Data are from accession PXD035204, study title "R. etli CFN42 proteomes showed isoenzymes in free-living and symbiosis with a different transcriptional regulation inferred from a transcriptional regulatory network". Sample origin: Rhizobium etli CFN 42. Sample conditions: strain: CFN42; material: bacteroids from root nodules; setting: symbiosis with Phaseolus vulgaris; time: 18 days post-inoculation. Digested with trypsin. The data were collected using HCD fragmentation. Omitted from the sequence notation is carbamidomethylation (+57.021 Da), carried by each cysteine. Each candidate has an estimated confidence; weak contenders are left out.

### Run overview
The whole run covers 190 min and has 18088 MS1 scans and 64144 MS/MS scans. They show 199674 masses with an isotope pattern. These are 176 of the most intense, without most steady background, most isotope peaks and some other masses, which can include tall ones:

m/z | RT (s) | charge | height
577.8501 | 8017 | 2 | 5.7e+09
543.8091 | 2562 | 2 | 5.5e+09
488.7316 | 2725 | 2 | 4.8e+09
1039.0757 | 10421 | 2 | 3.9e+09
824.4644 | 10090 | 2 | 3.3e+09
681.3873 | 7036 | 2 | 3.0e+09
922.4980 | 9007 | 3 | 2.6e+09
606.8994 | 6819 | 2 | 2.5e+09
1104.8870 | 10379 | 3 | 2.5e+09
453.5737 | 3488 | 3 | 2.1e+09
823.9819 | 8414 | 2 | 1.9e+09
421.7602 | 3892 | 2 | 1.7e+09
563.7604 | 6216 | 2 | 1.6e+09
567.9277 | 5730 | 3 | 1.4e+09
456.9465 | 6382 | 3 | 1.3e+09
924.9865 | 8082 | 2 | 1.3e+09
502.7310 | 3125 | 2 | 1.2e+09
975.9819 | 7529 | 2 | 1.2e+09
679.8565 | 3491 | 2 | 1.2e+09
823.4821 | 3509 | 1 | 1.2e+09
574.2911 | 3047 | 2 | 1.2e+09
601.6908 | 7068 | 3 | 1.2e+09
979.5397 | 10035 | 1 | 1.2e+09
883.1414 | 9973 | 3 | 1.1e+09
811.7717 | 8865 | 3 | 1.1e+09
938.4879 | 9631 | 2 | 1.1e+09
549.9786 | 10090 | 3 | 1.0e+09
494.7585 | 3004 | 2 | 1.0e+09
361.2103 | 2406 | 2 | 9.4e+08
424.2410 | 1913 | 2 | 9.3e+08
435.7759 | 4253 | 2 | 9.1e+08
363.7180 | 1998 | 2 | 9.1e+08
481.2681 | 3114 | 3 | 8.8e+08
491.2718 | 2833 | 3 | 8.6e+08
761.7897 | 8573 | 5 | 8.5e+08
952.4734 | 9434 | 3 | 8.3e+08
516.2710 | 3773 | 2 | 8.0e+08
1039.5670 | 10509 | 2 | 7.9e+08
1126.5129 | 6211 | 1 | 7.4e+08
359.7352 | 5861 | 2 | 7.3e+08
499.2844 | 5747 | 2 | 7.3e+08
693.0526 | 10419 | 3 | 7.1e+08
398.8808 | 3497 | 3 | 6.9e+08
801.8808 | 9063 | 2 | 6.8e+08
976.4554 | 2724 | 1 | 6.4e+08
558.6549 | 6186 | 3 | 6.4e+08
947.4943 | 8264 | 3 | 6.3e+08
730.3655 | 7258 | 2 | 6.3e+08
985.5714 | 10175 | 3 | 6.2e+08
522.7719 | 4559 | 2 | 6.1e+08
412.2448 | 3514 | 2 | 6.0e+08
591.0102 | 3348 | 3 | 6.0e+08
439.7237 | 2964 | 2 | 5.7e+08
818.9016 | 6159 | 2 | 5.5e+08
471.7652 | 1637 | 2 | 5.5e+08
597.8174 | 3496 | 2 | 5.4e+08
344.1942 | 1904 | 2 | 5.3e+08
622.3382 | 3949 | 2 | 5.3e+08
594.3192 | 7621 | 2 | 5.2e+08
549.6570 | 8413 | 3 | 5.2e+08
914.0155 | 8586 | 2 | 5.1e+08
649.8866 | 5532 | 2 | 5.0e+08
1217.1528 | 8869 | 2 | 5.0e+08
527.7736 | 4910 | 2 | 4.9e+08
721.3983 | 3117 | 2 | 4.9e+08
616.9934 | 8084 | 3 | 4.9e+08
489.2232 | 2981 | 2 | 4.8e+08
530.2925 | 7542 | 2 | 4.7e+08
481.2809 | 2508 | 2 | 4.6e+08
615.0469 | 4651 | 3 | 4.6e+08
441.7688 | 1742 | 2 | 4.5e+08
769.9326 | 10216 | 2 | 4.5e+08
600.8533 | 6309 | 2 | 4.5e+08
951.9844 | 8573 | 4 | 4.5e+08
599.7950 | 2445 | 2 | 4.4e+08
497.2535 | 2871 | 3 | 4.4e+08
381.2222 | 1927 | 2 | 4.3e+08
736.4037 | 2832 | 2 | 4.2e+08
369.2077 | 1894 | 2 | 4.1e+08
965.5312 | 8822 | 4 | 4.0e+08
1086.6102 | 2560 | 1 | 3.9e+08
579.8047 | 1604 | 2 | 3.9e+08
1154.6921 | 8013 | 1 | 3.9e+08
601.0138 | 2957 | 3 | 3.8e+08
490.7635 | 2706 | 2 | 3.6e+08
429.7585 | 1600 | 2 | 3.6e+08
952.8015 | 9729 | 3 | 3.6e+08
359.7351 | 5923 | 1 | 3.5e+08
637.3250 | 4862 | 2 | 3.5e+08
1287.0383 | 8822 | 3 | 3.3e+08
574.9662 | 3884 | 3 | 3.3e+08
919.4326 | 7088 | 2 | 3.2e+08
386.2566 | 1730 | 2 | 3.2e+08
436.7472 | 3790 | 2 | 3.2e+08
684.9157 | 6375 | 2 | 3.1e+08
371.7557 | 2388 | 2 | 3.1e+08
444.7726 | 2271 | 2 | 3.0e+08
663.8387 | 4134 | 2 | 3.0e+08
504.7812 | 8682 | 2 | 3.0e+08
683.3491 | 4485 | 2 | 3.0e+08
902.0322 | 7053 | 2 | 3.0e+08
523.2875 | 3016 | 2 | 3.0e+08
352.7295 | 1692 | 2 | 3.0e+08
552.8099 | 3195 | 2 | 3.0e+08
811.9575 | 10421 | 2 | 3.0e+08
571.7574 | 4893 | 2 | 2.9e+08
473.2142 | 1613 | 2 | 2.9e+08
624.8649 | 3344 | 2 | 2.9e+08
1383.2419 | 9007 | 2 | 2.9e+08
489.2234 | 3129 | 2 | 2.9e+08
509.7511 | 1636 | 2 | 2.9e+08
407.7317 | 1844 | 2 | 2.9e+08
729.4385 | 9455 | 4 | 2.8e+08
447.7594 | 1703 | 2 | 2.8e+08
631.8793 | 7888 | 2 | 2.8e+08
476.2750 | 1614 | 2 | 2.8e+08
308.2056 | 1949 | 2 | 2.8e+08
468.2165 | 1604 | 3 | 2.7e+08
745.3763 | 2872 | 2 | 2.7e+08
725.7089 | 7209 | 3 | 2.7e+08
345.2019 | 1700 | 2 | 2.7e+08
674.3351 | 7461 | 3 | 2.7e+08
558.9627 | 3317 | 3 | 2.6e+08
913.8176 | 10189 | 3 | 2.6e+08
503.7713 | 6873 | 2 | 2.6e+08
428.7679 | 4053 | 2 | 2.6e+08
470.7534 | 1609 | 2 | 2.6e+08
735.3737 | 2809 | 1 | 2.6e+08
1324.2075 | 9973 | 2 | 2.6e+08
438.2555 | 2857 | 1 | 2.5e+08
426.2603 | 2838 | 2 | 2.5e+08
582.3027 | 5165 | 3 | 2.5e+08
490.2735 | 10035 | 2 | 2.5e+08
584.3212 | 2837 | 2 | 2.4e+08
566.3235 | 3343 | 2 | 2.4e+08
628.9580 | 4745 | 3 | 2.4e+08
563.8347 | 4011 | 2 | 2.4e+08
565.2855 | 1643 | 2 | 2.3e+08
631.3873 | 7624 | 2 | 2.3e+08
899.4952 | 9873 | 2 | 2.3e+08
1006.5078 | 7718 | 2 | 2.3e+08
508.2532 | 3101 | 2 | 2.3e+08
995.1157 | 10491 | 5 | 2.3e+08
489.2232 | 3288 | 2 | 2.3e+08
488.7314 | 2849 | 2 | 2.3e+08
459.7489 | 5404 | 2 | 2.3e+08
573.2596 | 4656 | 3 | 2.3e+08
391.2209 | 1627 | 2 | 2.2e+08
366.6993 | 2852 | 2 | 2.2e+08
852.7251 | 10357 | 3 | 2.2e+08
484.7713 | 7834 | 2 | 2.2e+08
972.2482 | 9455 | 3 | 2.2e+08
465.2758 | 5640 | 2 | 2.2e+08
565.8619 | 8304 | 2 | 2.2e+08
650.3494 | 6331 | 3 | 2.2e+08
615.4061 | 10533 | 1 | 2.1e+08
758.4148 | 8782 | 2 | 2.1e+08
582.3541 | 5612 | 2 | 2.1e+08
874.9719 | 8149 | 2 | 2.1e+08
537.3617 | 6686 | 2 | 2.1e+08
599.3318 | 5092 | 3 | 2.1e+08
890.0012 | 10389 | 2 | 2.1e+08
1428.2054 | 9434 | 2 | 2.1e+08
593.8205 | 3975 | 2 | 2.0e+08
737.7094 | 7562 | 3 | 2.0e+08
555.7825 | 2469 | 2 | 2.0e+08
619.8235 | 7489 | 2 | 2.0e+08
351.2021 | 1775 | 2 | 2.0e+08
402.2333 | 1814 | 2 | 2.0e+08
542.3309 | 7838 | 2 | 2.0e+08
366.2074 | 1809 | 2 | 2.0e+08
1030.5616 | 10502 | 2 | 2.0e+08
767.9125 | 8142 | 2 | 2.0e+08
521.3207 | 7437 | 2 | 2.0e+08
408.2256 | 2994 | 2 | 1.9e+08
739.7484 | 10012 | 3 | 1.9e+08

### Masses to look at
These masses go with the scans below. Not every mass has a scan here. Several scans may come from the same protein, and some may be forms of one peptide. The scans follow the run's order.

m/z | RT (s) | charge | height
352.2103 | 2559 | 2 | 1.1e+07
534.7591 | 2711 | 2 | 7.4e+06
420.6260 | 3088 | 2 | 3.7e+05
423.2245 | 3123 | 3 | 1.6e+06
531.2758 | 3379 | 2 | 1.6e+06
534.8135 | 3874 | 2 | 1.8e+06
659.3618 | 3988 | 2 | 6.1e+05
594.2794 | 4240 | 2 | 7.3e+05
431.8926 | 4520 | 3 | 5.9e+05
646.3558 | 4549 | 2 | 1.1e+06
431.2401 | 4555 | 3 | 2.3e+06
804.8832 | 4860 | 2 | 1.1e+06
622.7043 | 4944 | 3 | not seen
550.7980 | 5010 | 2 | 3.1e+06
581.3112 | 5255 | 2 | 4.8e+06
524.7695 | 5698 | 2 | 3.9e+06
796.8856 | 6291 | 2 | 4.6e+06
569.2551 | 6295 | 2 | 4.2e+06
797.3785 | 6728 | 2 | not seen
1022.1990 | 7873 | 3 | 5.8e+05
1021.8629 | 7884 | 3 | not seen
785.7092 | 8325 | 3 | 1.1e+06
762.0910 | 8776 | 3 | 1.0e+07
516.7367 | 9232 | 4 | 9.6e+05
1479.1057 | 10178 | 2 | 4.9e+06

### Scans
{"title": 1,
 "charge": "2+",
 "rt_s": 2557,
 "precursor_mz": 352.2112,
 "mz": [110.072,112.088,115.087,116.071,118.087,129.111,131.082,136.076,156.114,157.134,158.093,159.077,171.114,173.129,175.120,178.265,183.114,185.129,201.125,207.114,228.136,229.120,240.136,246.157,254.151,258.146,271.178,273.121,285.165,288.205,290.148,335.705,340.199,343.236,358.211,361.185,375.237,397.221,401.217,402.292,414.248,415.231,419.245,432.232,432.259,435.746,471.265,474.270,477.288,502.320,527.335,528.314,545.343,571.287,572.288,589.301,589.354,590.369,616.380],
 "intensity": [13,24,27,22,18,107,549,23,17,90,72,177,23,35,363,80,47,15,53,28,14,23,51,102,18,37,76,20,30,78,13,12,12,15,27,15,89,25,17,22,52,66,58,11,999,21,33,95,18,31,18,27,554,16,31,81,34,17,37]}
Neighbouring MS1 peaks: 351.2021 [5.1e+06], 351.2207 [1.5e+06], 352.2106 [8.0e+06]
Candidate: SAIGSLR, probability 95%
Protein: Hypothetical conserved protein (RHE_CH03082, Q2K5N8)
Explained peaks: 112.088 (immonium R-NH3), 131.082 (a2), 157.134 (internal AI-CO), 158.093 (y1-NH3), 159.077 (b2), 171.114 (internal IG), 173.129 (internal SL-CO), 175.120 (y1), 183.114 (internal SL-H2O), 185.129 (internal AI), 201.125 (internal SL), 240.136 (internal IGS-H2O), 254.151 (b3-H2O), 258.146 (internal IGS), 271.178 (y2-NH3), 288.205 (y2), 358.211 (y3-NH3), 375.237 (y3), 414.248 (y4-H2O), 415.231 (y4-NH3), 432.259 (y4), 527.335 (y5-H2O), 528.314 (y5-NH3), 545.343 (y5), 616.380 (y6)

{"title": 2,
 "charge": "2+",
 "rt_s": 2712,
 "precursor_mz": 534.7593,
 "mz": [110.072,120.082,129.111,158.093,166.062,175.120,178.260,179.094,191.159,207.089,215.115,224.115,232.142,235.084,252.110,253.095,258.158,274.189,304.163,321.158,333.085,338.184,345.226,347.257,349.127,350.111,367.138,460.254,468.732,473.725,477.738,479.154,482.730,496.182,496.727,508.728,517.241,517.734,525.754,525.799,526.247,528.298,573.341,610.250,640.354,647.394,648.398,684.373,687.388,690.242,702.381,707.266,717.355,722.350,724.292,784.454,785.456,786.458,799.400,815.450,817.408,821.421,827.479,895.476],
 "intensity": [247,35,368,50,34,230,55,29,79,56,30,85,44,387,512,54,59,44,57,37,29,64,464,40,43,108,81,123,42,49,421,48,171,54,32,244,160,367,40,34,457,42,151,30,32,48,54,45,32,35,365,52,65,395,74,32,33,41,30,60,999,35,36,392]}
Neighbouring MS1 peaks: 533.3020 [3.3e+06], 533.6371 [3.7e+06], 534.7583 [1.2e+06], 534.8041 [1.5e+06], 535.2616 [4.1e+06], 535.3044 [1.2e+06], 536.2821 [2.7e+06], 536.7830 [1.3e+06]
Candidate: NHDELDLGR, probability 99%
Protein: Alpha-amylase (RHE_CH02260, Q2K7Z6)
Explained peaks: 110.072 (immonium H), 158.093 (y1-NH3), 175.120 (y1), 215.115 (y2-NH3), 224.115 (a2), 232.142 (y2), 235.084 (b2-NH3), 252.110 (b2), 253.095 (internal HD), 345.226 (y3), 349.127 (b3-H2O), 350.111 (b3-NH3), 367.138 (b3), 460.254 (y4), 468.732 (y8-H2O^2), 477.738 (y8^2), 479.154 (b4-NH3), 496.182 (b4), 525.754 (p-H2O^2), 526.247 (p-NH3^2), 573.341 (y5), 684.373 (y6-H2O), 702.381 (y6), 707.266 (b6-NH3), 724.292 (b6), 799.400 (y7-H2O), 817.408 (y7)

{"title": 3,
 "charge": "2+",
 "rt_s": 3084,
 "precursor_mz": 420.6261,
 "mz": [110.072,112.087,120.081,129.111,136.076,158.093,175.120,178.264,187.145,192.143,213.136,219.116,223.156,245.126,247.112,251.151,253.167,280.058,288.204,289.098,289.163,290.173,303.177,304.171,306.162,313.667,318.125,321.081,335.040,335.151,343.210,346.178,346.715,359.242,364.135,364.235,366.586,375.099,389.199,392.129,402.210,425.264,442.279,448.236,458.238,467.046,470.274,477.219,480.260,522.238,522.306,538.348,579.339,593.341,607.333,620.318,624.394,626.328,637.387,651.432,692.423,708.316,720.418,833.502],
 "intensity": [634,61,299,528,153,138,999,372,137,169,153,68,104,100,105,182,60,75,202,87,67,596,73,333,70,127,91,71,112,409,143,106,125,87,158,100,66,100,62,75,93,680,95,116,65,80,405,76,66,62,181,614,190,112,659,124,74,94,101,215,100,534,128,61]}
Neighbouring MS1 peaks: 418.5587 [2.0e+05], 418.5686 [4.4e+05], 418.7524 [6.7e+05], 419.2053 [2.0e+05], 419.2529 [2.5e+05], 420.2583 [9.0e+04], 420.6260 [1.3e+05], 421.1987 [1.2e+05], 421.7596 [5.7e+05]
Candidate: none found
Some peaks fit a peptide that may have been co-isolated: LRAEHLIHLR [z=3] - 175.120 (y1), 288.204 (y2), 425.264 (y3), 470.274 (b4), 538.348 (y4), 607.333 (b5), 651.432 (y5), 720.418 (b6), 833.502 (b7)

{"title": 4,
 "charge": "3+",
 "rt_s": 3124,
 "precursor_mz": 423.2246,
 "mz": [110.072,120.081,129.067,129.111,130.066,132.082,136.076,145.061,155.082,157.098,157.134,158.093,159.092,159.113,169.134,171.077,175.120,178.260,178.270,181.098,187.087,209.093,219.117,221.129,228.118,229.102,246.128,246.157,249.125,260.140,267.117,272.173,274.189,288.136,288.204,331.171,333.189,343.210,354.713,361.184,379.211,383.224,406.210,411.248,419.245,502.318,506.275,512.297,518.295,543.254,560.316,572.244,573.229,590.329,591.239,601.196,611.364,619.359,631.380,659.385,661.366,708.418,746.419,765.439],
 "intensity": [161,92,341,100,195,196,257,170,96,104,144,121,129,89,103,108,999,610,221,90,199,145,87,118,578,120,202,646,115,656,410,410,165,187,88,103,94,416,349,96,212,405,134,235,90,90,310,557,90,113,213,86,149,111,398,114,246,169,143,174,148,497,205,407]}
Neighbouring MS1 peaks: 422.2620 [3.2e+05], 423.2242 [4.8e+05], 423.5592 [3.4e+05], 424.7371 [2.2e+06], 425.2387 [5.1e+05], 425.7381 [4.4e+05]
Candidate: TWSGAGPVTHVR, probability 99%
Protein: Histidine utilization repressor (RHE_PE00075, Q2K068)
Explained peaks: 110.072 (immonium H), 158.093 (y1-NH3), 159.092 (immonium W), 175.120 (y1), 260.140 (a2), 274.189 (y2), 288.136 (b2), 354.713 (y6^2), 383.224 (y7^2), 411.248 (y3), 512.297 (y4), 611.364 (y5), 708.418 (y6), 765.439 (y7)

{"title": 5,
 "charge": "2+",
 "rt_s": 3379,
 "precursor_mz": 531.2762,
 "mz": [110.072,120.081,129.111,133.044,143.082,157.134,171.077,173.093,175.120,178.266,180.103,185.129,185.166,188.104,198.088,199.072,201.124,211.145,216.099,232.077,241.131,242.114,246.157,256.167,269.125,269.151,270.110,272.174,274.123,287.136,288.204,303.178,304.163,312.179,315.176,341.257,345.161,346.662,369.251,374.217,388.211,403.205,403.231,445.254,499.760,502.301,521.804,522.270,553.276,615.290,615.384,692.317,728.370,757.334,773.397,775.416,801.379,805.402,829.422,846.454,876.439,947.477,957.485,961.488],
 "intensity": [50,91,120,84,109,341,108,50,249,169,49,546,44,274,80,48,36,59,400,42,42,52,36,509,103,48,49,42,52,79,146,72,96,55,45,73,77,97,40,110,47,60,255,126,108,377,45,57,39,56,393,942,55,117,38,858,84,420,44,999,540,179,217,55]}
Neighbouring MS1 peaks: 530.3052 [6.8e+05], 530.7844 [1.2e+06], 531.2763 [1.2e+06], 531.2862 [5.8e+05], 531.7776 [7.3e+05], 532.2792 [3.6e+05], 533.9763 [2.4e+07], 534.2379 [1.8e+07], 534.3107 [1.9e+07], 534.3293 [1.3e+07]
Candidate: NTACLVVER, probability 99%
Protein: Histidine utilization repressor (RHE_PE00075, Q2K068)
Explained peaks: 133.044 (immonium C(cam)), 173.093 (internal TA), 175.120 (y1), 188.104 (a2), 198.088 (b2-H2O), 199.072 (b2-NH3), 216.099 (b2), 232.077 (internal AC), 269.125 (b3-H2O), 270.110 (b3-NH3), 274.123 (internal CL), 287.136 (b3), 304.163 (y2), 345.161 (internal ACL), 388.211 (y6^2), 403.231 (y3), 502.301 (y4), 522.270 (p-H2O^2), 615.384 (y5), 775.416 (y6), 829.422 (y7-NH3), 846.454 (y7)
Likely interfering peptide: LAALCSAAGAR [z=2] - 185.129 (b2), 246.157 (y2), 256.167 (b3), 303.178 (y3), 369.251 (b4), 374.217 (y4), 445.254 (y5), 692.317 (y7), 805.402 (y8), 876.439 (y9), 947.477 (y10)

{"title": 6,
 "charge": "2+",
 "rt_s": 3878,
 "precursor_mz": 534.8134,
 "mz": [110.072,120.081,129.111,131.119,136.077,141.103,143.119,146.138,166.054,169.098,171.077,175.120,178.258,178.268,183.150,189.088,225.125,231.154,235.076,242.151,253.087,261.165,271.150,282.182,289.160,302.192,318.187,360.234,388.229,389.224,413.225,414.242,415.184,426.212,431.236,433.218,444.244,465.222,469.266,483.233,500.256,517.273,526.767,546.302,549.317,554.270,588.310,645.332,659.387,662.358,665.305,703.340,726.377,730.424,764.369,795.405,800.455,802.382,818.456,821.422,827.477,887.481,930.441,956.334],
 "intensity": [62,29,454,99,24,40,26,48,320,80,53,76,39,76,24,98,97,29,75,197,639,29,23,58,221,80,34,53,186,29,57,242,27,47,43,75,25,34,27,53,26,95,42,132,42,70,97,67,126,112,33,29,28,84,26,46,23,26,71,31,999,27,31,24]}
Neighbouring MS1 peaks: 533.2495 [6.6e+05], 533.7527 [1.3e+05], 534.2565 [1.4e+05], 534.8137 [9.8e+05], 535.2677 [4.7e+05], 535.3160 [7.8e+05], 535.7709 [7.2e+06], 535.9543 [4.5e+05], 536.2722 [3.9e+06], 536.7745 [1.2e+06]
Candidate: IQPAIISNGR, probability 99%
Protein: Hypothetical conserved protein (RHE_CH03082, Q2K5N8)
Explained peaks: 175.120 (y1), 225.125 (b2-NH3), 242.151 (b2), 282.182 (internal PAI), 414.242 (y8^2), 433.218 (y4), 469.266 (y9-H2O^2), 546.302 (y5), 659.387 (y6), 730.424 (y7), 827.477 (y8)

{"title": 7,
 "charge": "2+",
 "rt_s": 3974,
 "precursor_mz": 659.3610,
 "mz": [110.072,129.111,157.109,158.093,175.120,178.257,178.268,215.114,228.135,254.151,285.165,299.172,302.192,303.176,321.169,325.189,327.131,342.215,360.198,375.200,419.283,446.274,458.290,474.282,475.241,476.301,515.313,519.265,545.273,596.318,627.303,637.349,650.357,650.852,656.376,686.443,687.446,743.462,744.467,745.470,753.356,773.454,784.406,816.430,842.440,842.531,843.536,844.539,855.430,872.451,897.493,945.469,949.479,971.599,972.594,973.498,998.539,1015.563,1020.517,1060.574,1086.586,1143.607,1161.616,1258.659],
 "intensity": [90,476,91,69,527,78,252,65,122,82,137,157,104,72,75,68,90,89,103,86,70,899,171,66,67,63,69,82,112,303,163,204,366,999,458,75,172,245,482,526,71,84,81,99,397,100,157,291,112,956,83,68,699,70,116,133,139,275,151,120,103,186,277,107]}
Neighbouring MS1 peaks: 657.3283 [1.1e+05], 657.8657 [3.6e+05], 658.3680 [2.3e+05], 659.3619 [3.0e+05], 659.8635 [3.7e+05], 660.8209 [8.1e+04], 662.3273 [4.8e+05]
Candidate: RTSAELVDTLGR, probability 99%
Protein: Hypothetical conserved protein (RHE_CH03082, Q2K5N8)
Explained peaks: 157.109 (y1-H2O), 158.093 (y1-NH3), 175.120 (y1), 215.114 (y2-NH3), 321.169 (b6-NH3^2), 446.274 (y4), 545.273 (b5), 650.357 (p-H2O^2), 650.852 (p-NH3^2), 773.454 (y7), 855.430 (b8-NH3), 872.451 (b8), 973.498 (b9), 1060.574 (y10), 1086.586 (b10), 1143.607 (b11), 1161.616 (y11)

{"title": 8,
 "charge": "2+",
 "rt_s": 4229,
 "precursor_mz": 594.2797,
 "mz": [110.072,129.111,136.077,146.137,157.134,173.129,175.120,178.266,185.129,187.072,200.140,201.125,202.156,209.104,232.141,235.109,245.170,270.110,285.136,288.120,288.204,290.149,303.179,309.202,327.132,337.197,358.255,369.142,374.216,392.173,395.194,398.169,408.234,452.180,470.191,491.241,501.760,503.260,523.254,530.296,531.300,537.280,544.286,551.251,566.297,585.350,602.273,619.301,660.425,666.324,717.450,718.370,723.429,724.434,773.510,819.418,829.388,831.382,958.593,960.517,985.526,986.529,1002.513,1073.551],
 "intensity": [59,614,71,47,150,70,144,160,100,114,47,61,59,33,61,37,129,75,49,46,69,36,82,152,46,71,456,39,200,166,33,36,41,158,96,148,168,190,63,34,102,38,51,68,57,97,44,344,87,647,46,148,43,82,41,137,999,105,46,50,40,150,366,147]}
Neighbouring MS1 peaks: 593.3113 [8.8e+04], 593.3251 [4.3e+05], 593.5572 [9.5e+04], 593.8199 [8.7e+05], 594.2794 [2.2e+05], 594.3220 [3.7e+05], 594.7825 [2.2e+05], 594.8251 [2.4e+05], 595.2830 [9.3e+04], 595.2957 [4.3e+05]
Candidate: [Gln->pyro-Glu]-QAGETVQVCGR, probability 99%
Protein: Transcriptional regulator protein, IclR family (RHE_PE00298, Q2K0T8)
Explained peaks: 175.120 (y1), 232.141 (y2), 369.142 (b4), 392.173 (y3), 452.180 (b5-H2O), 470.191 (b5), 491.241 (y4), 551.251 (b6-H2O), 602.273 (y5-NH3), 619.301 (y5), 718.370 (y6), 819.418 (y7)

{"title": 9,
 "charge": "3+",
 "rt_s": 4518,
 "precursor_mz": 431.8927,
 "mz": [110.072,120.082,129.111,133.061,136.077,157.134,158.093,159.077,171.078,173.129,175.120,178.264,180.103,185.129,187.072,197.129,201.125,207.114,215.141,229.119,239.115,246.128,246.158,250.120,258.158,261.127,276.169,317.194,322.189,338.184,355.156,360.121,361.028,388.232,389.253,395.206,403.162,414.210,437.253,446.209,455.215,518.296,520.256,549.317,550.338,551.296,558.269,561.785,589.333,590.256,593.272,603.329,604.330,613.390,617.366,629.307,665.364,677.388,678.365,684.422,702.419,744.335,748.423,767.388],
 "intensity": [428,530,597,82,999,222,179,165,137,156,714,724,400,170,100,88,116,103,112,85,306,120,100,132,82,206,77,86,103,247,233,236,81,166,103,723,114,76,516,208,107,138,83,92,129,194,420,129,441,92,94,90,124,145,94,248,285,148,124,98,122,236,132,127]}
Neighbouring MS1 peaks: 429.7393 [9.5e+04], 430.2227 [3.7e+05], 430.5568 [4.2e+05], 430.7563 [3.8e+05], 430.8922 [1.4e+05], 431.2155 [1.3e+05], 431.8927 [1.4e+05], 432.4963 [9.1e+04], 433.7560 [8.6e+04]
Candidate: HTVVLDAYGYR, probability 99%
Protein: Alpha-amylase (RHE_CH02260, Q2K7Z6)
Explained peaks: 110.072 (immonium H), 136.077 (immonium Y), 158.093 (y1-NH3), 175.120 (y1), 239.115 (b2), 338.184 (b3), 395.206 (y3), 437.253 (b4), 550.338 (b5), 558.269 (y4), 629.307 (y5), 665.364 (b6), 744.335 (y6)

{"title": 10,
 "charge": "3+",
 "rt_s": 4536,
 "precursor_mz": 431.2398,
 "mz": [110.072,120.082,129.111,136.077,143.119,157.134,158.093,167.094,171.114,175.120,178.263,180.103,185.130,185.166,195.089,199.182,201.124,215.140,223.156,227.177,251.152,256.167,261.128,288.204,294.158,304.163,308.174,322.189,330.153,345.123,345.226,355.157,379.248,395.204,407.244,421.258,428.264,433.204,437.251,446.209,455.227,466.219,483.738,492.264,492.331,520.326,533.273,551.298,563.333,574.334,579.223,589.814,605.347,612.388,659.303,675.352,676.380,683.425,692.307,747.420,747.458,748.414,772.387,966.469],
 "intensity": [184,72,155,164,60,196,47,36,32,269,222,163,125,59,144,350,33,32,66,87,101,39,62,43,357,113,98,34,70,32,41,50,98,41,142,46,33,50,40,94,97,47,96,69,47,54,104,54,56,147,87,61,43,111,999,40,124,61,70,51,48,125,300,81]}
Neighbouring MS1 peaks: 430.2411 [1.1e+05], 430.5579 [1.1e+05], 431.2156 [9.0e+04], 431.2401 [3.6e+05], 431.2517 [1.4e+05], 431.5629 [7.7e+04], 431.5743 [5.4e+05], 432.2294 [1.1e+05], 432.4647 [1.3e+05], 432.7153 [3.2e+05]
Candidate: LLVGHLPEEER, probability 99%
Protein: Transcriptional regulator protein, IclR family (RHE_PE00298, Q2K0T8)
Explained peaks: 110.072 (immonium H), 158.093 (y1-NH3), 167.094 (internal GH-CO), 175.120 (y1), 195.089 (internal GH), 199.182 (a2), 223.156 (internal HL-CO), 227.177 (b2), 251.152 (internal HL), 294.158 (internal VGH), 304.163 (y2), 308.174 (internal GHL), 330.153 (y5^2), 407.244 (internal LVGH), 433.204 (y3), 455.227 (y7^2), 483.738 (y8^2), 492.331 (a5), 520.326 (b5), 533.273 (y9^2), 589.814 (y10^2), 659.303 (y5), 772.387 (y6), 966.469 (y8)

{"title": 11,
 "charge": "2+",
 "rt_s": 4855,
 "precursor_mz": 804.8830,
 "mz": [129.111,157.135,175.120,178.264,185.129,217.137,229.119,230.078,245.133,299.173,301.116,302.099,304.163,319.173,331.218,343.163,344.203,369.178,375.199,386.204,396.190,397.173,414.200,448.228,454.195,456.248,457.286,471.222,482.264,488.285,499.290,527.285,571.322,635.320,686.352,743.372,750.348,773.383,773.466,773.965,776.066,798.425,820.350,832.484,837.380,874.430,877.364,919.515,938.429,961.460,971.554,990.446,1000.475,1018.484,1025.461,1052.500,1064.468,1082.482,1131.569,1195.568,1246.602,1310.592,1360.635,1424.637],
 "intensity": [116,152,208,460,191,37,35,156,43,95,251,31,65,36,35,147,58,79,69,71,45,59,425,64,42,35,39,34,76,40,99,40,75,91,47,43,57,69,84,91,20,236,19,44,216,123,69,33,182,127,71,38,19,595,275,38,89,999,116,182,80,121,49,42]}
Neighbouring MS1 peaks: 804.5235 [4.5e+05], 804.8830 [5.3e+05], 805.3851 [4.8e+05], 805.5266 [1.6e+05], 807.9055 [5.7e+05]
Candidate: IANDLGSTSDM[Oxidation]LAER, probability 99%
Protein: Hypothetical conserved protein (RHE_CH03082, Q2K5N8)
Explained peaks: 157.135 (a2), 175.120 (y1), 185.129 (b2), 229.119 (internal DL), 230.078 (internal ND), 299.173 (b3), 301.116 (internal AND), 304.163 (y2), 343.163 (internal NDL), 375.199 (y3), 386.204 (a4), 396.190 (b4-H2O), 397.173 (b4-NH3), 414.200 (b4), 488.285 (y4), 499.290 (a5), 527.285 (b5), 571.322 (y5-CH4SO), 635.320 (y5), 686.352 (y6-CH4SO), 750.348 (y6), 773.383 (y7-CH4SO), 820.350 (y7-NH3), 837.380 (y7), 874.430 (y8-CH4SO), 938.429 (y8), 961.460 (y9-CH4SO), 1018.484 (y10-CH4SO), 1025.461 (y9), 1064.468 (y10-H2O), 1082.482 (y10), 1131.569 (y11-CH4SO), 1195.568 (y11), 1246.602 (y12-CH4SO), 1310.592 (y12), 1360.635 (y13-CH4SO), 1424.637 (y13)

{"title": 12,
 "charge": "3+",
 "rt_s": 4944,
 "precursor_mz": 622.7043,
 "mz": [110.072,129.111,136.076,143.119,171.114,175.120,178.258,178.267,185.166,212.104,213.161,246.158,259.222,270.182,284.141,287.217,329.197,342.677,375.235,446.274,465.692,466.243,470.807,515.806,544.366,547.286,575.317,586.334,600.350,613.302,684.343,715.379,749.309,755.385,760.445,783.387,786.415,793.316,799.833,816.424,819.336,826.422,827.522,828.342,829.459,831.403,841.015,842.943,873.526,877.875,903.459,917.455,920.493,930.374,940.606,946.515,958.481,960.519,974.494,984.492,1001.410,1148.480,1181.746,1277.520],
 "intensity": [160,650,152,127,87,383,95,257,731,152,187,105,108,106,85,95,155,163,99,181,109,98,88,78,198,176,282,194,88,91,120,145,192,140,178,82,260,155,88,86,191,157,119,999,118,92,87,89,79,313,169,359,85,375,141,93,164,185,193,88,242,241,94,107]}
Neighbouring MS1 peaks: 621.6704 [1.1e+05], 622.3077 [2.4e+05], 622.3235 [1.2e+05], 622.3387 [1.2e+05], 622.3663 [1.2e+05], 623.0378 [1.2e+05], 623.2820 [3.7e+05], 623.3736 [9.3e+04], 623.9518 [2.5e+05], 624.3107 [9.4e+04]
Candidate: unidentified

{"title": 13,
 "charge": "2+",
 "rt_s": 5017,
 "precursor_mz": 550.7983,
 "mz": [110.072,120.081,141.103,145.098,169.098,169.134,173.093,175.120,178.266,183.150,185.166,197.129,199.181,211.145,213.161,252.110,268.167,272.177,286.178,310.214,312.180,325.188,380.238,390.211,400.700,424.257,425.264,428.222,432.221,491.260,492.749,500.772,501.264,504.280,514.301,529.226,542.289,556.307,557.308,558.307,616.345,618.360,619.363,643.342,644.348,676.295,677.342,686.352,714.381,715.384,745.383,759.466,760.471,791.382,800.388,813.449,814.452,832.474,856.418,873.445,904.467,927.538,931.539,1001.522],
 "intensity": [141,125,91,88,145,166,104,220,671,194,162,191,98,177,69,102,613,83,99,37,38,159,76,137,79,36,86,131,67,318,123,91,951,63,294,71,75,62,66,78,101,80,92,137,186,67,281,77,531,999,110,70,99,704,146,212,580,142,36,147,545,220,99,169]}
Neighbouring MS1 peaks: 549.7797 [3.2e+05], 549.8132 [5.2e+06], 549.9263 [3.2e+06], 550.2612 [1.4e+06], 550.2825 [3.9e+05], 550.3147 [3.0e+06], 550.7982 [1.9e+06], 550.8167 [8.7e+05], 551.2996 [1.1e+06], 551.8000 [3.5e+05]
Candidate: VPLNWTASGR, probability 99%
Protein: Transcriptional regulator protein, IclR family (RHE_PE00298, Q2K0T8)
Explained peaks: 169.134 (a2), 175.120 (y1), 197.129 (b2), 310.214 (b3), 325.188 (internal PLN), 390.211 (y4), 424.257 (b4), 491.260 (y5), 492.749 (y9-NH3^2), 501.264 (y9^2), 542.289 (p-NH3^2), 677.342 (y6), 791.382 (y7), 904.467 (y8), 1001.522 (y9)

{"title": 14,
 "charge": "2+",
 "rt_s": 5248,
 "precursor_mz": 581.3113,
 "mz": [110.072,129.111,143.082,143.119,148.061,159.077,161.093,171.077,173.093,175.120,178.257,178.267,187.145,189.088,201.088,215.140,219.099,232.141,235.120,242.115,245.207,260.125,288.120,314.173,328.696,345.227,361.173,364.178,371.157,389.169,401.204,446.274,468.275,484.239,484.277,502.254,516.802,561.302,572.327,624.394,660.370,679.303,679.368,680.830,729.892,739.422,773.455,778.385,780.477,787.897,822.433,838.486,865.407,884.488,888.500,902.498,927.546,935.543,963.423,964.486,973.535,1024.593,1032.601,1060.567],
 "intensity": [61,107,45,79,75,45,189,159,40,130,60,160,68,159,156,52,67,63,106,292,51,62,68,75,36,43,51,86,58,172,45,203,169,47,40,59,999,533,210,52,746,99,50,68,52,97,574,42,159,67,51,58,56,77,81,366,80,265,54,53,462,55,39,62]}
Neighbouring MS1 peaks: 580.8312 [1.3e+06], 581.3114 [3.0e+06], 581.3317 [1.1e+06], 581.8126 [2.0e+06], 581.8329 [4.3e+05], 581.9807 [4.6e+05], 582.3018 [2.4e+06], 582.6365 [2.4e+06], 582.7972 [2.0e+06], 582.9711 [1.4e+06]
Compared with scan 7, the neutral mass is about 156.10 Da lighter. Recurring here: that scan's y1, y4, y7 and y10. Shifted by that mass: that scan's b5 to 389.169 (b4 here).
Candidate: TSAELVDTLGR, probability 99%
Protein: Hypothetical conserved protein (RHE_CH03082, Q2K5N8)
Explained peaks: 159.077 (internal SA), 161.093 (a2), 171.077 (b2-H2O), 173.093 (internal AE-CO), 175.120 (y1), 187.145 (internal TL-CO), 189.088 (b2), 201.088 (internal AE), 215.140 (internal TL), 232.141 (y2), 242.115 (b3-H2O), 260.125 (b3), 288.120 (internal SAE), 314.173 (internal AEL), 345.227 (y3), 361.173 (a4), 371.157 (b4-H2O), 389.169 (b4), 401.204 (internal SAEL), 446.274 (y4), 484.239 (b5-H2O), 502.254 (b5), 561.302 (y5), 660.370 (y6), 773.455 (y7), 884.488 (y8-H2O), 902.498 (y8), 973.535 (y9), 1060.567 (y10)

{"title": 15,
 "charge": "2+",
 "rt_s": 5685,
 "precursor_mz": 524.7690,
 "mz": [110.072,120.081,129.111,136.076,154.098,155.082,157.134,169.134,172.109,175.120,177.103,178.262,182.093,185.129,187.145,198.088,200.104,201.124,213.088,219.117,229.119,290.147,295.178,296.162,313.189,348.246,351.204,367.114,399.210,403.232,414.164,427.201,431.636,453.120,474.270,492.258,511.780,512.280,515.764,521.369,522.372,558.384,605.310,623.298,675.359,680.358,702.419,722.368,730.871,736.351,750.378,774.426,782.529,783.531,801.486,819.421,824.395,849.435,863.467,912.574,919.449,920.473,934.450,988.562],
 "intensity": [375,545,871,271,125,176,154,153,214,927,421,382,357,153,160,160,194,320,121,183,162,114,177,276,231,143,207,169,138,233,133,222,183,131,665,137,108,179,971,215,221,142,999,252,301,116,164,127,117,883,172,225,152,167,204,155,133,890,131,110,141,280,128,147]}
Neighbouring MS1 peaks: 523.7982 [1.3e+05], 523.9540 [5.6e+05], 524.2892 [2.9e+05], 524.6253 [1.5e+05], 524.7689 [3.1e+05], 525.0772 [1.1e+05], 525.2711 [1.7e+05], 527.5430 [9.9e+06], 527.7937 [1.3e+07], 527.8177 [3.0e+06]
Candidate: QALMMAIDR, probability 99%
Protein: Probable dipeptide ABC transporter, substrate-binding protein (RHE_CH00221, Q2KDP1)
Explained peaks: 157.134 (internal AL-CO), 172.109 (a2), 175.120 (y1), 182.093 (b2-H2O), 185.129 (internal AL), 200.104 (b2), 201.124 (internal ID-CO), 229.119 (internal ID), 290.147 (y2), 295.178 (b3-H2O), 296.162 (b3-NH3), 313.189 (b3), 403.232 (y3), 427.201 (b4-NH3), 474.270 (y4), 515.764 (p-H2O^2), 605.310 (y5), 736.351 (y6), 849.435 (y7), 920.473 (y8)

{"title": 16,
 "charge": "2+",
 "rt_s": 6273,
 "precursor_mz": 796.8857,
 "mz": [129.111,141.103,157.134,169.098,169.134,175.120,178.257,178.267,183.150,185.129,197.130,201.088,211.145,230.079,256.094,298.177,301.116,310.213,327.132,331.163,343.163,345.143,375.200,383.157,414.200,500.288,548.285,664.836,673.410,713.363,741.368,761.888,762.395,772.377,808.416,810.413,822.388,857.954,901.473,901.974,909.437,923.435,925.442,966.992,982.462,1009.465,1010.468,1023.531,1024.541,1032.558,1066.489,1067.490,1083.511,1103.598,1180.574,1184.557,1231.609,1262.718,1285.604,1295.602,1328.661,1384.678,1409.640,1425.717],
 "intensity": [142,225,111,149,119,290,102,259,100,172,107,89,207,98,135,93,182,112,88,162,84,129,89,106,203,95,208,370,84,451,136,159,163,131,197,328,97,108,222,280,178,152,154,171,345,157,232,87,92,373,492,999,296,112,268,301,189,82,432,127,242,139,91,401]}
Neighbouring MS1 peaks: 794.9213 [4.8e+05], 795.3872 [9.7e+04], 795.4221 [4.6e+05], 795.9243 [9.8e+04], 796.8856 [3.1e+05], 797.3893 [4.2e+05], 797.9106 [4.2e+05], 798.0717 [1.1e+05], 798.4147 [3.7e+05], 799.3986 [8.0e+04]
Relative to scan 11, the neutral mass is about 15.99 Da lighter. The peaks in common include that scan's b2, b4, y1 and y3. Shifted by that mass: scan 11's y9 to 1009.465, y10 to 1066.489.
Candidate: IANDLGSTSDMLAER, probability 90%
Protein: Hypothetical conserved protein (RHE_CH03082, Q2K5N8)
Explained peaks: 157.134 (a2), 175.120 (y1), 185.129 (b2), 375.200 (y3), 414.200 (b4), 1009.465 (y9), 1066.489 (y10)

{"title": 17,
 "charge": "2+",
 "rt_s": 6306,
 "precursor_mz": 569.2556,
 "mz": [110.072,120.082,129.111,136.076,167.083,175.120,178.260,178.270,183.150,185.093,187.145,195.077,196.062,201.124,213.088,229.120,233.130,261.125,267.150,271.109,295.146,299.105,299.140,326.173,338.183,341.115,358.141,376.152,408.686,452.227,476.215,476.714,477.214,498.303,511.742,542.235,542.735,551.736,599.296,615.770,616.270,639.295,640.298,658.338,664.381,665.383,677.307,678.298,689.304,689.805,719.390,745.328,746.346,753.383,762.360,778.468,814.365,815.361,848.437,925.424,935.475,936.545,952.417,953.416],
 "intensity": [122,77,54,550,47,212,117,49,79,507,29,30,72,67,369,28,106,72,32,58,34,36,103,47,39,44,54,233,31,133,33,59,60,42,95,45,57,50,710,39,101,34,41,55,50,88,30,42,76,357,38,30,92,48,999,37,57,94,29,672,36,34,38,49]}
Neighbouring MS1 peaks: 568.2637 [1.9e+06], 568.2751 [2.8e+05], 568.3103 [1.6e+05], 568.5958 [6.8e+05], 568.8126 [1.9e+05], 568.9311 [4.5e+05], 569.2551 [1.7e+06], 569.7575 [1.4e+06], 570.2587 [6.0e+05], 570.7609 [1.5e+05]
Candidate: DPYYFNYR, probability 99%
Protein: Probable dipeptide ABC transporter, substrate-binding protein (RHE_CH00221, Q2KDP1)
Explained peaks: 120.082 (immonium F), 136.076 (immonium Y), 175.120 (y1), 185.093 (a2), 195.077 (b2-H2O), 213.088 (b2), 233.130 (internal PY-CO), 261.125 (internal PY), 338.183 (y2), 358.141 (b3-H2O), 376.152 (b3), 452.227 (y3), 511.742 (y7^2), 599.296 (y4), 745.328 (y5-NH3), 762.360 (y5), 925.424 (y6)

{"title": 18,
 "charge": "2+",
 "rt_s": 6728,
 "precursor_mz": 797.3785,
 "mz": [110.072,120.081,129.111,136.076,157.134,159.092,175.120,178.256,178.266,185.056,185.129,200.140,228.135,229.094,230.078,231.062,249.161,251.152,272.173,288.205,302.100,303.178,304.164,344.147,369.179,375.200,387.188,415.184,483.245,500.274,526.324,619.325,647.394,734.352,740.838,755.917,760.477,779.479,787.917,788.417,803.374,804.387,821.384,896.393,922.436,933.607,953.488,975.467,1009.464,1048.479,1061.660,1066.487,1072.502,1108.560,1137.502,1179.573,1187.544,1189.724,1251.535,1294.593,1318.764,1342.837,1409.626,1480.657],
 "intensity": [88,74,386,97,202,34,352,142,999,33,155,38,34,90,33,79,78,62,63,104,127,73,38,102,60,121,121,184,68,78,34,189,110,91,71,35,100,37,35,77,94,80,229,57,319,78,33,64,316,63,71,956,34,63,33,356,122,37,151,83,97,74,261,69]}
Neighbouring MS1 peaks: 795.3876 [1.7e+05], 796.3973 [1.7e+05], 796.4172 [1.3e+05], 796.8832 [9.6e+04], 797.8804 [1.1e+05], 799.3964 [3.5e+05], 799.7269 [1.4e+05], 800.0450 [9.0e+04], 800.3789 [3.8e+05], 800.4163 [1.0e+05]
Compared with scan 16, this peptide measures about 0.99 Da heavier. Recurring here: scan 16's b2, y1, y3, y9 and y10. Moved by the same mass: scan 16's b4 to 415.184.
Candidate: IAN[Deamidated]DLGSTSDMLAER, probability 99%
Protein: Hypothetical conserved protein (RHE_CH03082, Q2K5N8)
Explained peaks: 157.134 (a2), 175.120 (y1), 185.129 (b2), 231.062 (internal N[Deamidated]D), 302.100 (internal AN[Deamidated]D), 304.164 (y2), 344.147 (internal N[Deamidated]DL), 375.200 (y3), 387.188 (a4), 415.184 (b4), 619.325 (y5), 734.352 (y6), 740.838 (y14^2), 803.374 (y7-H2O), 821.384 (y7), 922.436 (y8), 1009.464 (y9), 1048.479 (y10-H2O), 1066.487 (y10), 1179.573 (y11), 1294.593 (y12), 1409.626 (y13), 1480.657 (y14)

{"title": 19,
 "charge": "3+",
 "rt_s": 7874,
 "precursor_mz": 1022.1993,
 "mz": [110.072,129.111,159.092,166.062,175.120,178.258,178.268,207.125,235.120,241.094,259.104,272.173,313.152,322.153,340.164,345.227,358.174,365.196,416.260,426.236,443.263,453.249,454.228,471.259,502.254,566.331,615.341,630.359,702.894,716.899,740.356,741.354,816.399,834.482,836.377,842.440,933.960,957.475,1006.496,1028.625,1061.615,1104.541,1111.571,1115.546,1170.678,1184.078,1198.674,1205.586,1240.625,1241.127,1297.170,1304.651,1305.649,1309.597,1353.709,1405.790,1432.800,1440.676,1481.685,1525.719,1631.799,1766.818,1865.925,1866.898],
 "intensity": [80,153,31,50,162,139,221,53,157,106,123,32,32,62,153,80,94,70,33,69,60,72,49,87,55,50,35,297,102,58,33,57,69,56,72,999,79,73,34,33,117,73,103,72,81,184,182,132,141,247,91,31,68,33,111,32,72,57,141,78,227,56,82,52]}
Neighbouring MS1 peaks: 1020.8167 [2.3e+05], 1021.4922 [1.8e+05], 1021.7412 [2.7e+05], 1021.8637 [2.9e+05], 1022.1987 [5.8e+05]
Candidate: GNSVLILHNLHPHPTEVTFDPDVGELGR via the M+1 peak, probability 99%
Protein: Alpha-amylase (RHE_CH02260, Q2K7Z6)
Explained peaks: 110.072 (immonium H), 175.120 (y1), 207.125 (internal HP-CO), 235.120 (internal HP), 241.094 (b3-H2O), 259.104 (b3), 340.164 (b4-H2O), 345.227 (y3), 358.174 (b4), 365.196 (internal LHN), 443.263 (a5), 453.249 (b5-H2O), 454.228 (b5-NH3), 471.259 (b5), 502.254 (internal HNLH), 566.331 (b6-H2O), 630.359 (y6), 716.899 (b13^2), 816.399 (y15^2), 834.482 (b8), 842.440 (y8), 957.475 (y9), 1061.615 (b10), 1104.541 (y10), 1111.571 (b20^2), 1115.546 (y20^2), 1170.678 (a11), 1184.078 (y21^2), 1198.674 (b11), 1205.586 (y11), 1240.625 (y22^2), 1241.127 (y22^2+i), 1297.170 (y23^2), 1304.651 (y12), 1305.649 (y12+i), 1353.709 (y24^2), 1432.800 (b13), 1631.799 (y15), 1865.925 (y17)

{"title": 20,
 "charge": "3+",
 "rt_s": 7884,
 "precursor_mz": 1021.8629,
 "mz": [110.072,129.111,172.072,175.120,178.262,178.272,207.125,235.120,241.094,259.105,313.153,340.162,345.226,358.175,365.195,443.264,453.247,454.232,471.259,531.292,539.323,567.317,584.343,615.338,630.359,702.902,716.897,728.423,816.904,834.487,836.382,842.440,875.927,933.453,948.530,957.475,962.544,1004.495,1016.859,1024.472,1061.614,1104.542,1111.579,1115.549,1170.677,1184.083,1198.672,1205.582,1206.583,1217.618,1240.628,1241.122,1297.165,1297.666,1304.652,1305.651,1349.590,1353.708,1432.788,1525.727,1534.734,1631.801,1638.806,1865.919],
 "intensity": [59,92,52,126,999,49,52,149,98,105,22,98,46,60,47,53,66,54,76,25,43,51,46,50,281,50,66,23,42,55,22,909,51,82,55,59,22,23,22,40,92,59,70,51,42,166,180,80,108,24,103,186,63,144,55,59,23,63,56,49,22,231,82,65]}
Candidate: GNSVLILHNLHPHPTEVTFDPDVGELGR, probability 99%
Protein: Alpha-amylase (RHE_CH02260, Q2K7Z6)
Explained peaks: 110.072 (immonium H), 172.072 (b2), 175.120 (y1), 207.125 (internal HP-CO), 235.120 (internal HP), 241.094 (b3-H2O), 259.105 (b3), 340.162 (b4-H2O), 345.226 (y3), 358.175 (b4), 365.195 (internal LHN), 443.264 (a5), 453.247 (b5-H2O), 454.232 (b5-NH3), 471.259 (b5), 531.292 (y5), 567.317 (b6-NH3), 584.343 (b6), 630.359 (y6), 716.897 (b13^2), 834.487 (b8), 842.440 (y8), 875.927 (y16-H2O^2), 933.453 (y17^2), 948.530 (b9), 957.475 (y9), 1061.614 (b10), 1104.542 (y10), 1111.579 (b20^2), 1115.549 (y20^2), 1170.677 (a11), 1184.083 (y21^2), 1198.672 (b11), 1205.582 (y11), 1206.583 (y11+i), 1217.618 (b22^2), 1240.628 (y22^2), 1241.122 (y22^2+i), 1297.165 (y23^2), 1297.666 (y23^2+i), 1304.652 (y12), 1305.651 (y12+i), 1353.708 (y24^2), 1432.788 (b13), 1534.734 (y14), 1631.801 (y15), 1865.919 (y17)

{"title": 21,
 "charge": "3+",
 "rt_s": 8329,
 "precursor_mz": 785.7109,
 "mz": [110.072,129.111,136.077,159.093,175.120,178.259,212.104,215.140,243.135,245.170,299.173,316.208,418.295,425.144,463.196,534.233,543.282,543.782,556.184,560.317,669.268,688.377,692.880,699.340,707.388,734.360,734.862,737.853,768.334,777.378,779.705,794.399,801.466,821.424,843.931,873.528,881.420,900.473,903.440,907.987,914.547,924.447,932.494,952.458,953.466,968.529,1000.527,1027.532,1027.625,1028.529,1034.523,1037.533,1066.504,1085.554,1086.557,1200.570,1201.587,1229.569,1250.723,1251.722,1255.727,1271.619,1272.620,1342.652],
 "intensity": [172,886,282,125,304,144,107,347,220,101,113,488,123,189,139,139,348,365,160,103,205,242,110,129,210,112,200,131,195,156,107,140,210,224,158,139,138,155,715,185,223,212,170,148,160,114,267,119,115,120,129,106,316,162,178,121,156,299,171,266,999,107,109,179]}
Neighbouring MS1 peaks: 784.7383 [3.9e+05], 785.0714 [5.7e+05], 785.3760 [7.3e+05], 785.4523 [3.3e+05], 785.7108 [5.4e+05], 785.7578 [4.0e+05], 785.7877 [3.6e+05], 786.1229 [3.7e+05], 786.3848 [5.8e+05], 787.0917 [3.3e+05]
Candidate: DGDHMLVLAMADGPSHFQVASR via the M+1 peak, probability 99%
Protein: Transcriptional regulator protein, IclR family (RHE_PE00298, Q2K0T8)
Explained peaks: 110.072 (immonium H), 175.120 (y1), 299.173 (internal QVA), 425.144 (b4), 543.282 (y10^2), 543.782 (y10^2+i), 556.184 (b5), 560.317 (y5), 669.268 (b6), 707.388 (y6), 768.334 (b7), 779.705 (p-NH3^3), 881.420 (b8), 952.458 (b9), 953.466 (b9+i), 1028.529 (y9), 1085.554 (y10), 1086.557 (y10+i), 1200.570 (y11), 1271.619 (y12), 1272.620 (y12+i)

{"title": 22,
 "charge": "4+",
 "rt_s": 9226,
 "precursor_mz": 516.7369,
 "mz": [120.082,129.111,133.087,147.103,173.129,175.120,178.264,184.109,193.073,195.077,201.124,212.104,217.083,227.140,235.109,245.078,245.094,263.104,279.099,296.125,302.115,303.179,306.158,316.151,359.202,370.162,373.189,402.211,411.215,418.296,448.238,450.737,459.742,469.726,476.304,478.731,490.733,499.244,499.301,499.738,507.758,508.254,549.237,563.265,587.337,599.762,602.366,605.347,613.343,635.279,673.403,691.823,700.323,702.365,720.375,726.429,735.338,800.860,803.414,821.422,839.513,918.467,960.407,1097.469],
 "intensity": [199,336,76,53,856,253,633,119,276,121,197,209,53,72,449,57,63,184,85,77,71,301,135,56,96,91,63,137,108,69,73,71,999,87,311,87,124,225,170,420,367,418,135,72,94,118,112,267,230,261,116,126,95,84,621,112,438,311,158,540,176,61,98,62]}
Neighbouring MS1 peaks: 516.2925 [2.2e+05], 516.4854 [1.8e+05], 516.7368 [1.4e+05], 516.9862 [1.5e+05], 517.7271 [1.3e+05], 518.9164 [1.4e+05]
Candidate: SLDFMSIATHEMHDLCR via the M+1 peak, probability 99%
Protein: Transcriptional regulator protein, IclR family (RHE_PE00298, Q2K0T8)
Explained peaks: 120.082 (immonium F), 173.129 (a2), 175.120 (y1), 201.124 (b2), 316.151 (b3), 448.238 (y3), 549.237 (y8^2), 563.265 (y4), 599.762 (y9^2), 635.279 (y10^2), 691.823 (y11^2), 700.323 (y5), 735.338 (y12^2), 800.860 (y13^2), 960.407 (y7), 1097.469 (y8)

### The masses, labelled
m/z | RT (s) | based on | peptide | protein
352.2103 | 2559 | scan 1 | SAIGSLR | Hypothetical conserved protein (Q2K5N8)
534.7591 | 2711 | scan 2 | NHDELDLGR | Alpha-amylase (Q2K7Z6)
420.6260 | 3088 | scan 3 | unknown | -
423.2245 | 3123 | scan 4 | TWSGAGPVTHVR | Histidine utilization repressor (Q2K068)
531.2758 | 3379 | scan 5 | NTACLVVER | Histidine utilization repressor (Q2K068)
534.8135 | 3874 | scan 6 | IQPAIISNGR | Hypothetical conserved protein (Q2K5N8)
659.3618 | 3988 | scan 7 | RTSAELVDTLGR | Hypothetical conserved protein (Q2K5N8)
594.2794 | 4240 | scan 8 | [Gln->pyro-Glu]-QAGETVQVCGR | Transcriptional regulator protein, IclR family (Q2K0T8)
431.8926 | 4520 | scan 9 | HTVVLDAYGYR | Alpha-amylase (Q2K7Z6)
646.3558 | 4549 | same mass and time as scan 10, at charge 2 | LLVGHLPEEER | Transcriptional regulator protein, IclR family (Q2K0T8)
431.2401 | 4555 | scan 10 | LLVGHLPEEER | Transcriptional regulator protein, IclR family (Q2K0T8)
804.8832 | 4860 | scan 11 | IANDLGSTSDM[Oxidation]LAER | Hypothetical conserved protein (Q2K5N8)
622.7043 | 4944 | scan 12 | unknown | -
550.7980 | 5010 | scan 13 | VPLNWTASGR | Transcriptional regulator protein, IclR family (Q2K0T8)
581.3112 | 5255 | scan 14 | TSAELVDTLGR | Hypothetical conserved protein (Q2K5N8)
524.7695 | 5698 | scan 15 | QALMMAIDR | Probable dipeptide ABC transporter, substrate-binding protein (Q2KDP1)
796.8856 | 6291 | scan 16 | IANDLGSTSDMLAER | Hypothetical conserved protein (Q2K5N8)
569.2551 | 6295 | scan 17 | DPYYFNYR | Probable dipeptide ABC transporter, substrate-binding protein (Q2KDP1)
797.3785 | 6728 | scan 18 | IAN[Deamidated]DLGSTSDMLAER | Hypothetical conserved protein (Q2K5N8)
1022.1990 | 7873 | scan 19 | GNSVLILHNLHPHPTEVTFDPDVGELGR via the M+1 peak | Alpha-amylase (Q2K7Z6)
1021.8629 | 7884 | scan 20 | GNSVLILHNLHPHPTEVTFDPDVGELGR | Alpha-amylase (Q2K7Z6)
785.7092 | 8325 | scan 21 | DGDHMLVLAMADGPSHFQVASR via the M+1 peak | Transcriptional regulator protein, IclR family (Q2K0T8)
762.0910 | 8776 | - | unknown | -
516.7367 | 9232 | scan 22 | SLDFMSIATHEMHDLCR via the M+1 peak | Transcriptional regulator protein, IclR family (Q2K0T8)
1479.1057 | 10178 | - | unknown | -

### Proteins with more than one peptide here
- Scans 1, 6, 7, 11, 14, 16 and 18: 5 peptides of Hypothetical conserved protein (RHE_CH03082, Q2K5N8). These scans cover residues 168-179, 223-229, 256-270 and 334-343 of its 376 residues.
- Scans 2, 9, 19 and 20: 3 peptides of Alpha-amylase (RHE_CH02260, Q2K7Z6). These scans cover residues 308-316, 481-508 and 527-537 of its 553 residues.
- Scans 4 and 5: 2 peptides of Histidine utilization repressor (RHE_PE00075, Q2K068). These scans cover residues 200-208 and 210-221 of its 240 residues.
- Scans 8, 10, 13, 21 and 22: 5 peptides of Transcriptional regulator protein, IclR family (RHE_PE00298, Q2K0T8). These scans cover residues 105-154 and 159-179 of its 279 residues.
- Scans 15 and 17: 2 peptides of Probable dipeptide ABC transporter, substrate-binding protein (RHE_CH00221, Q2KDP1). These scans cover residues 297-305 and 428-435 of its 509 residues.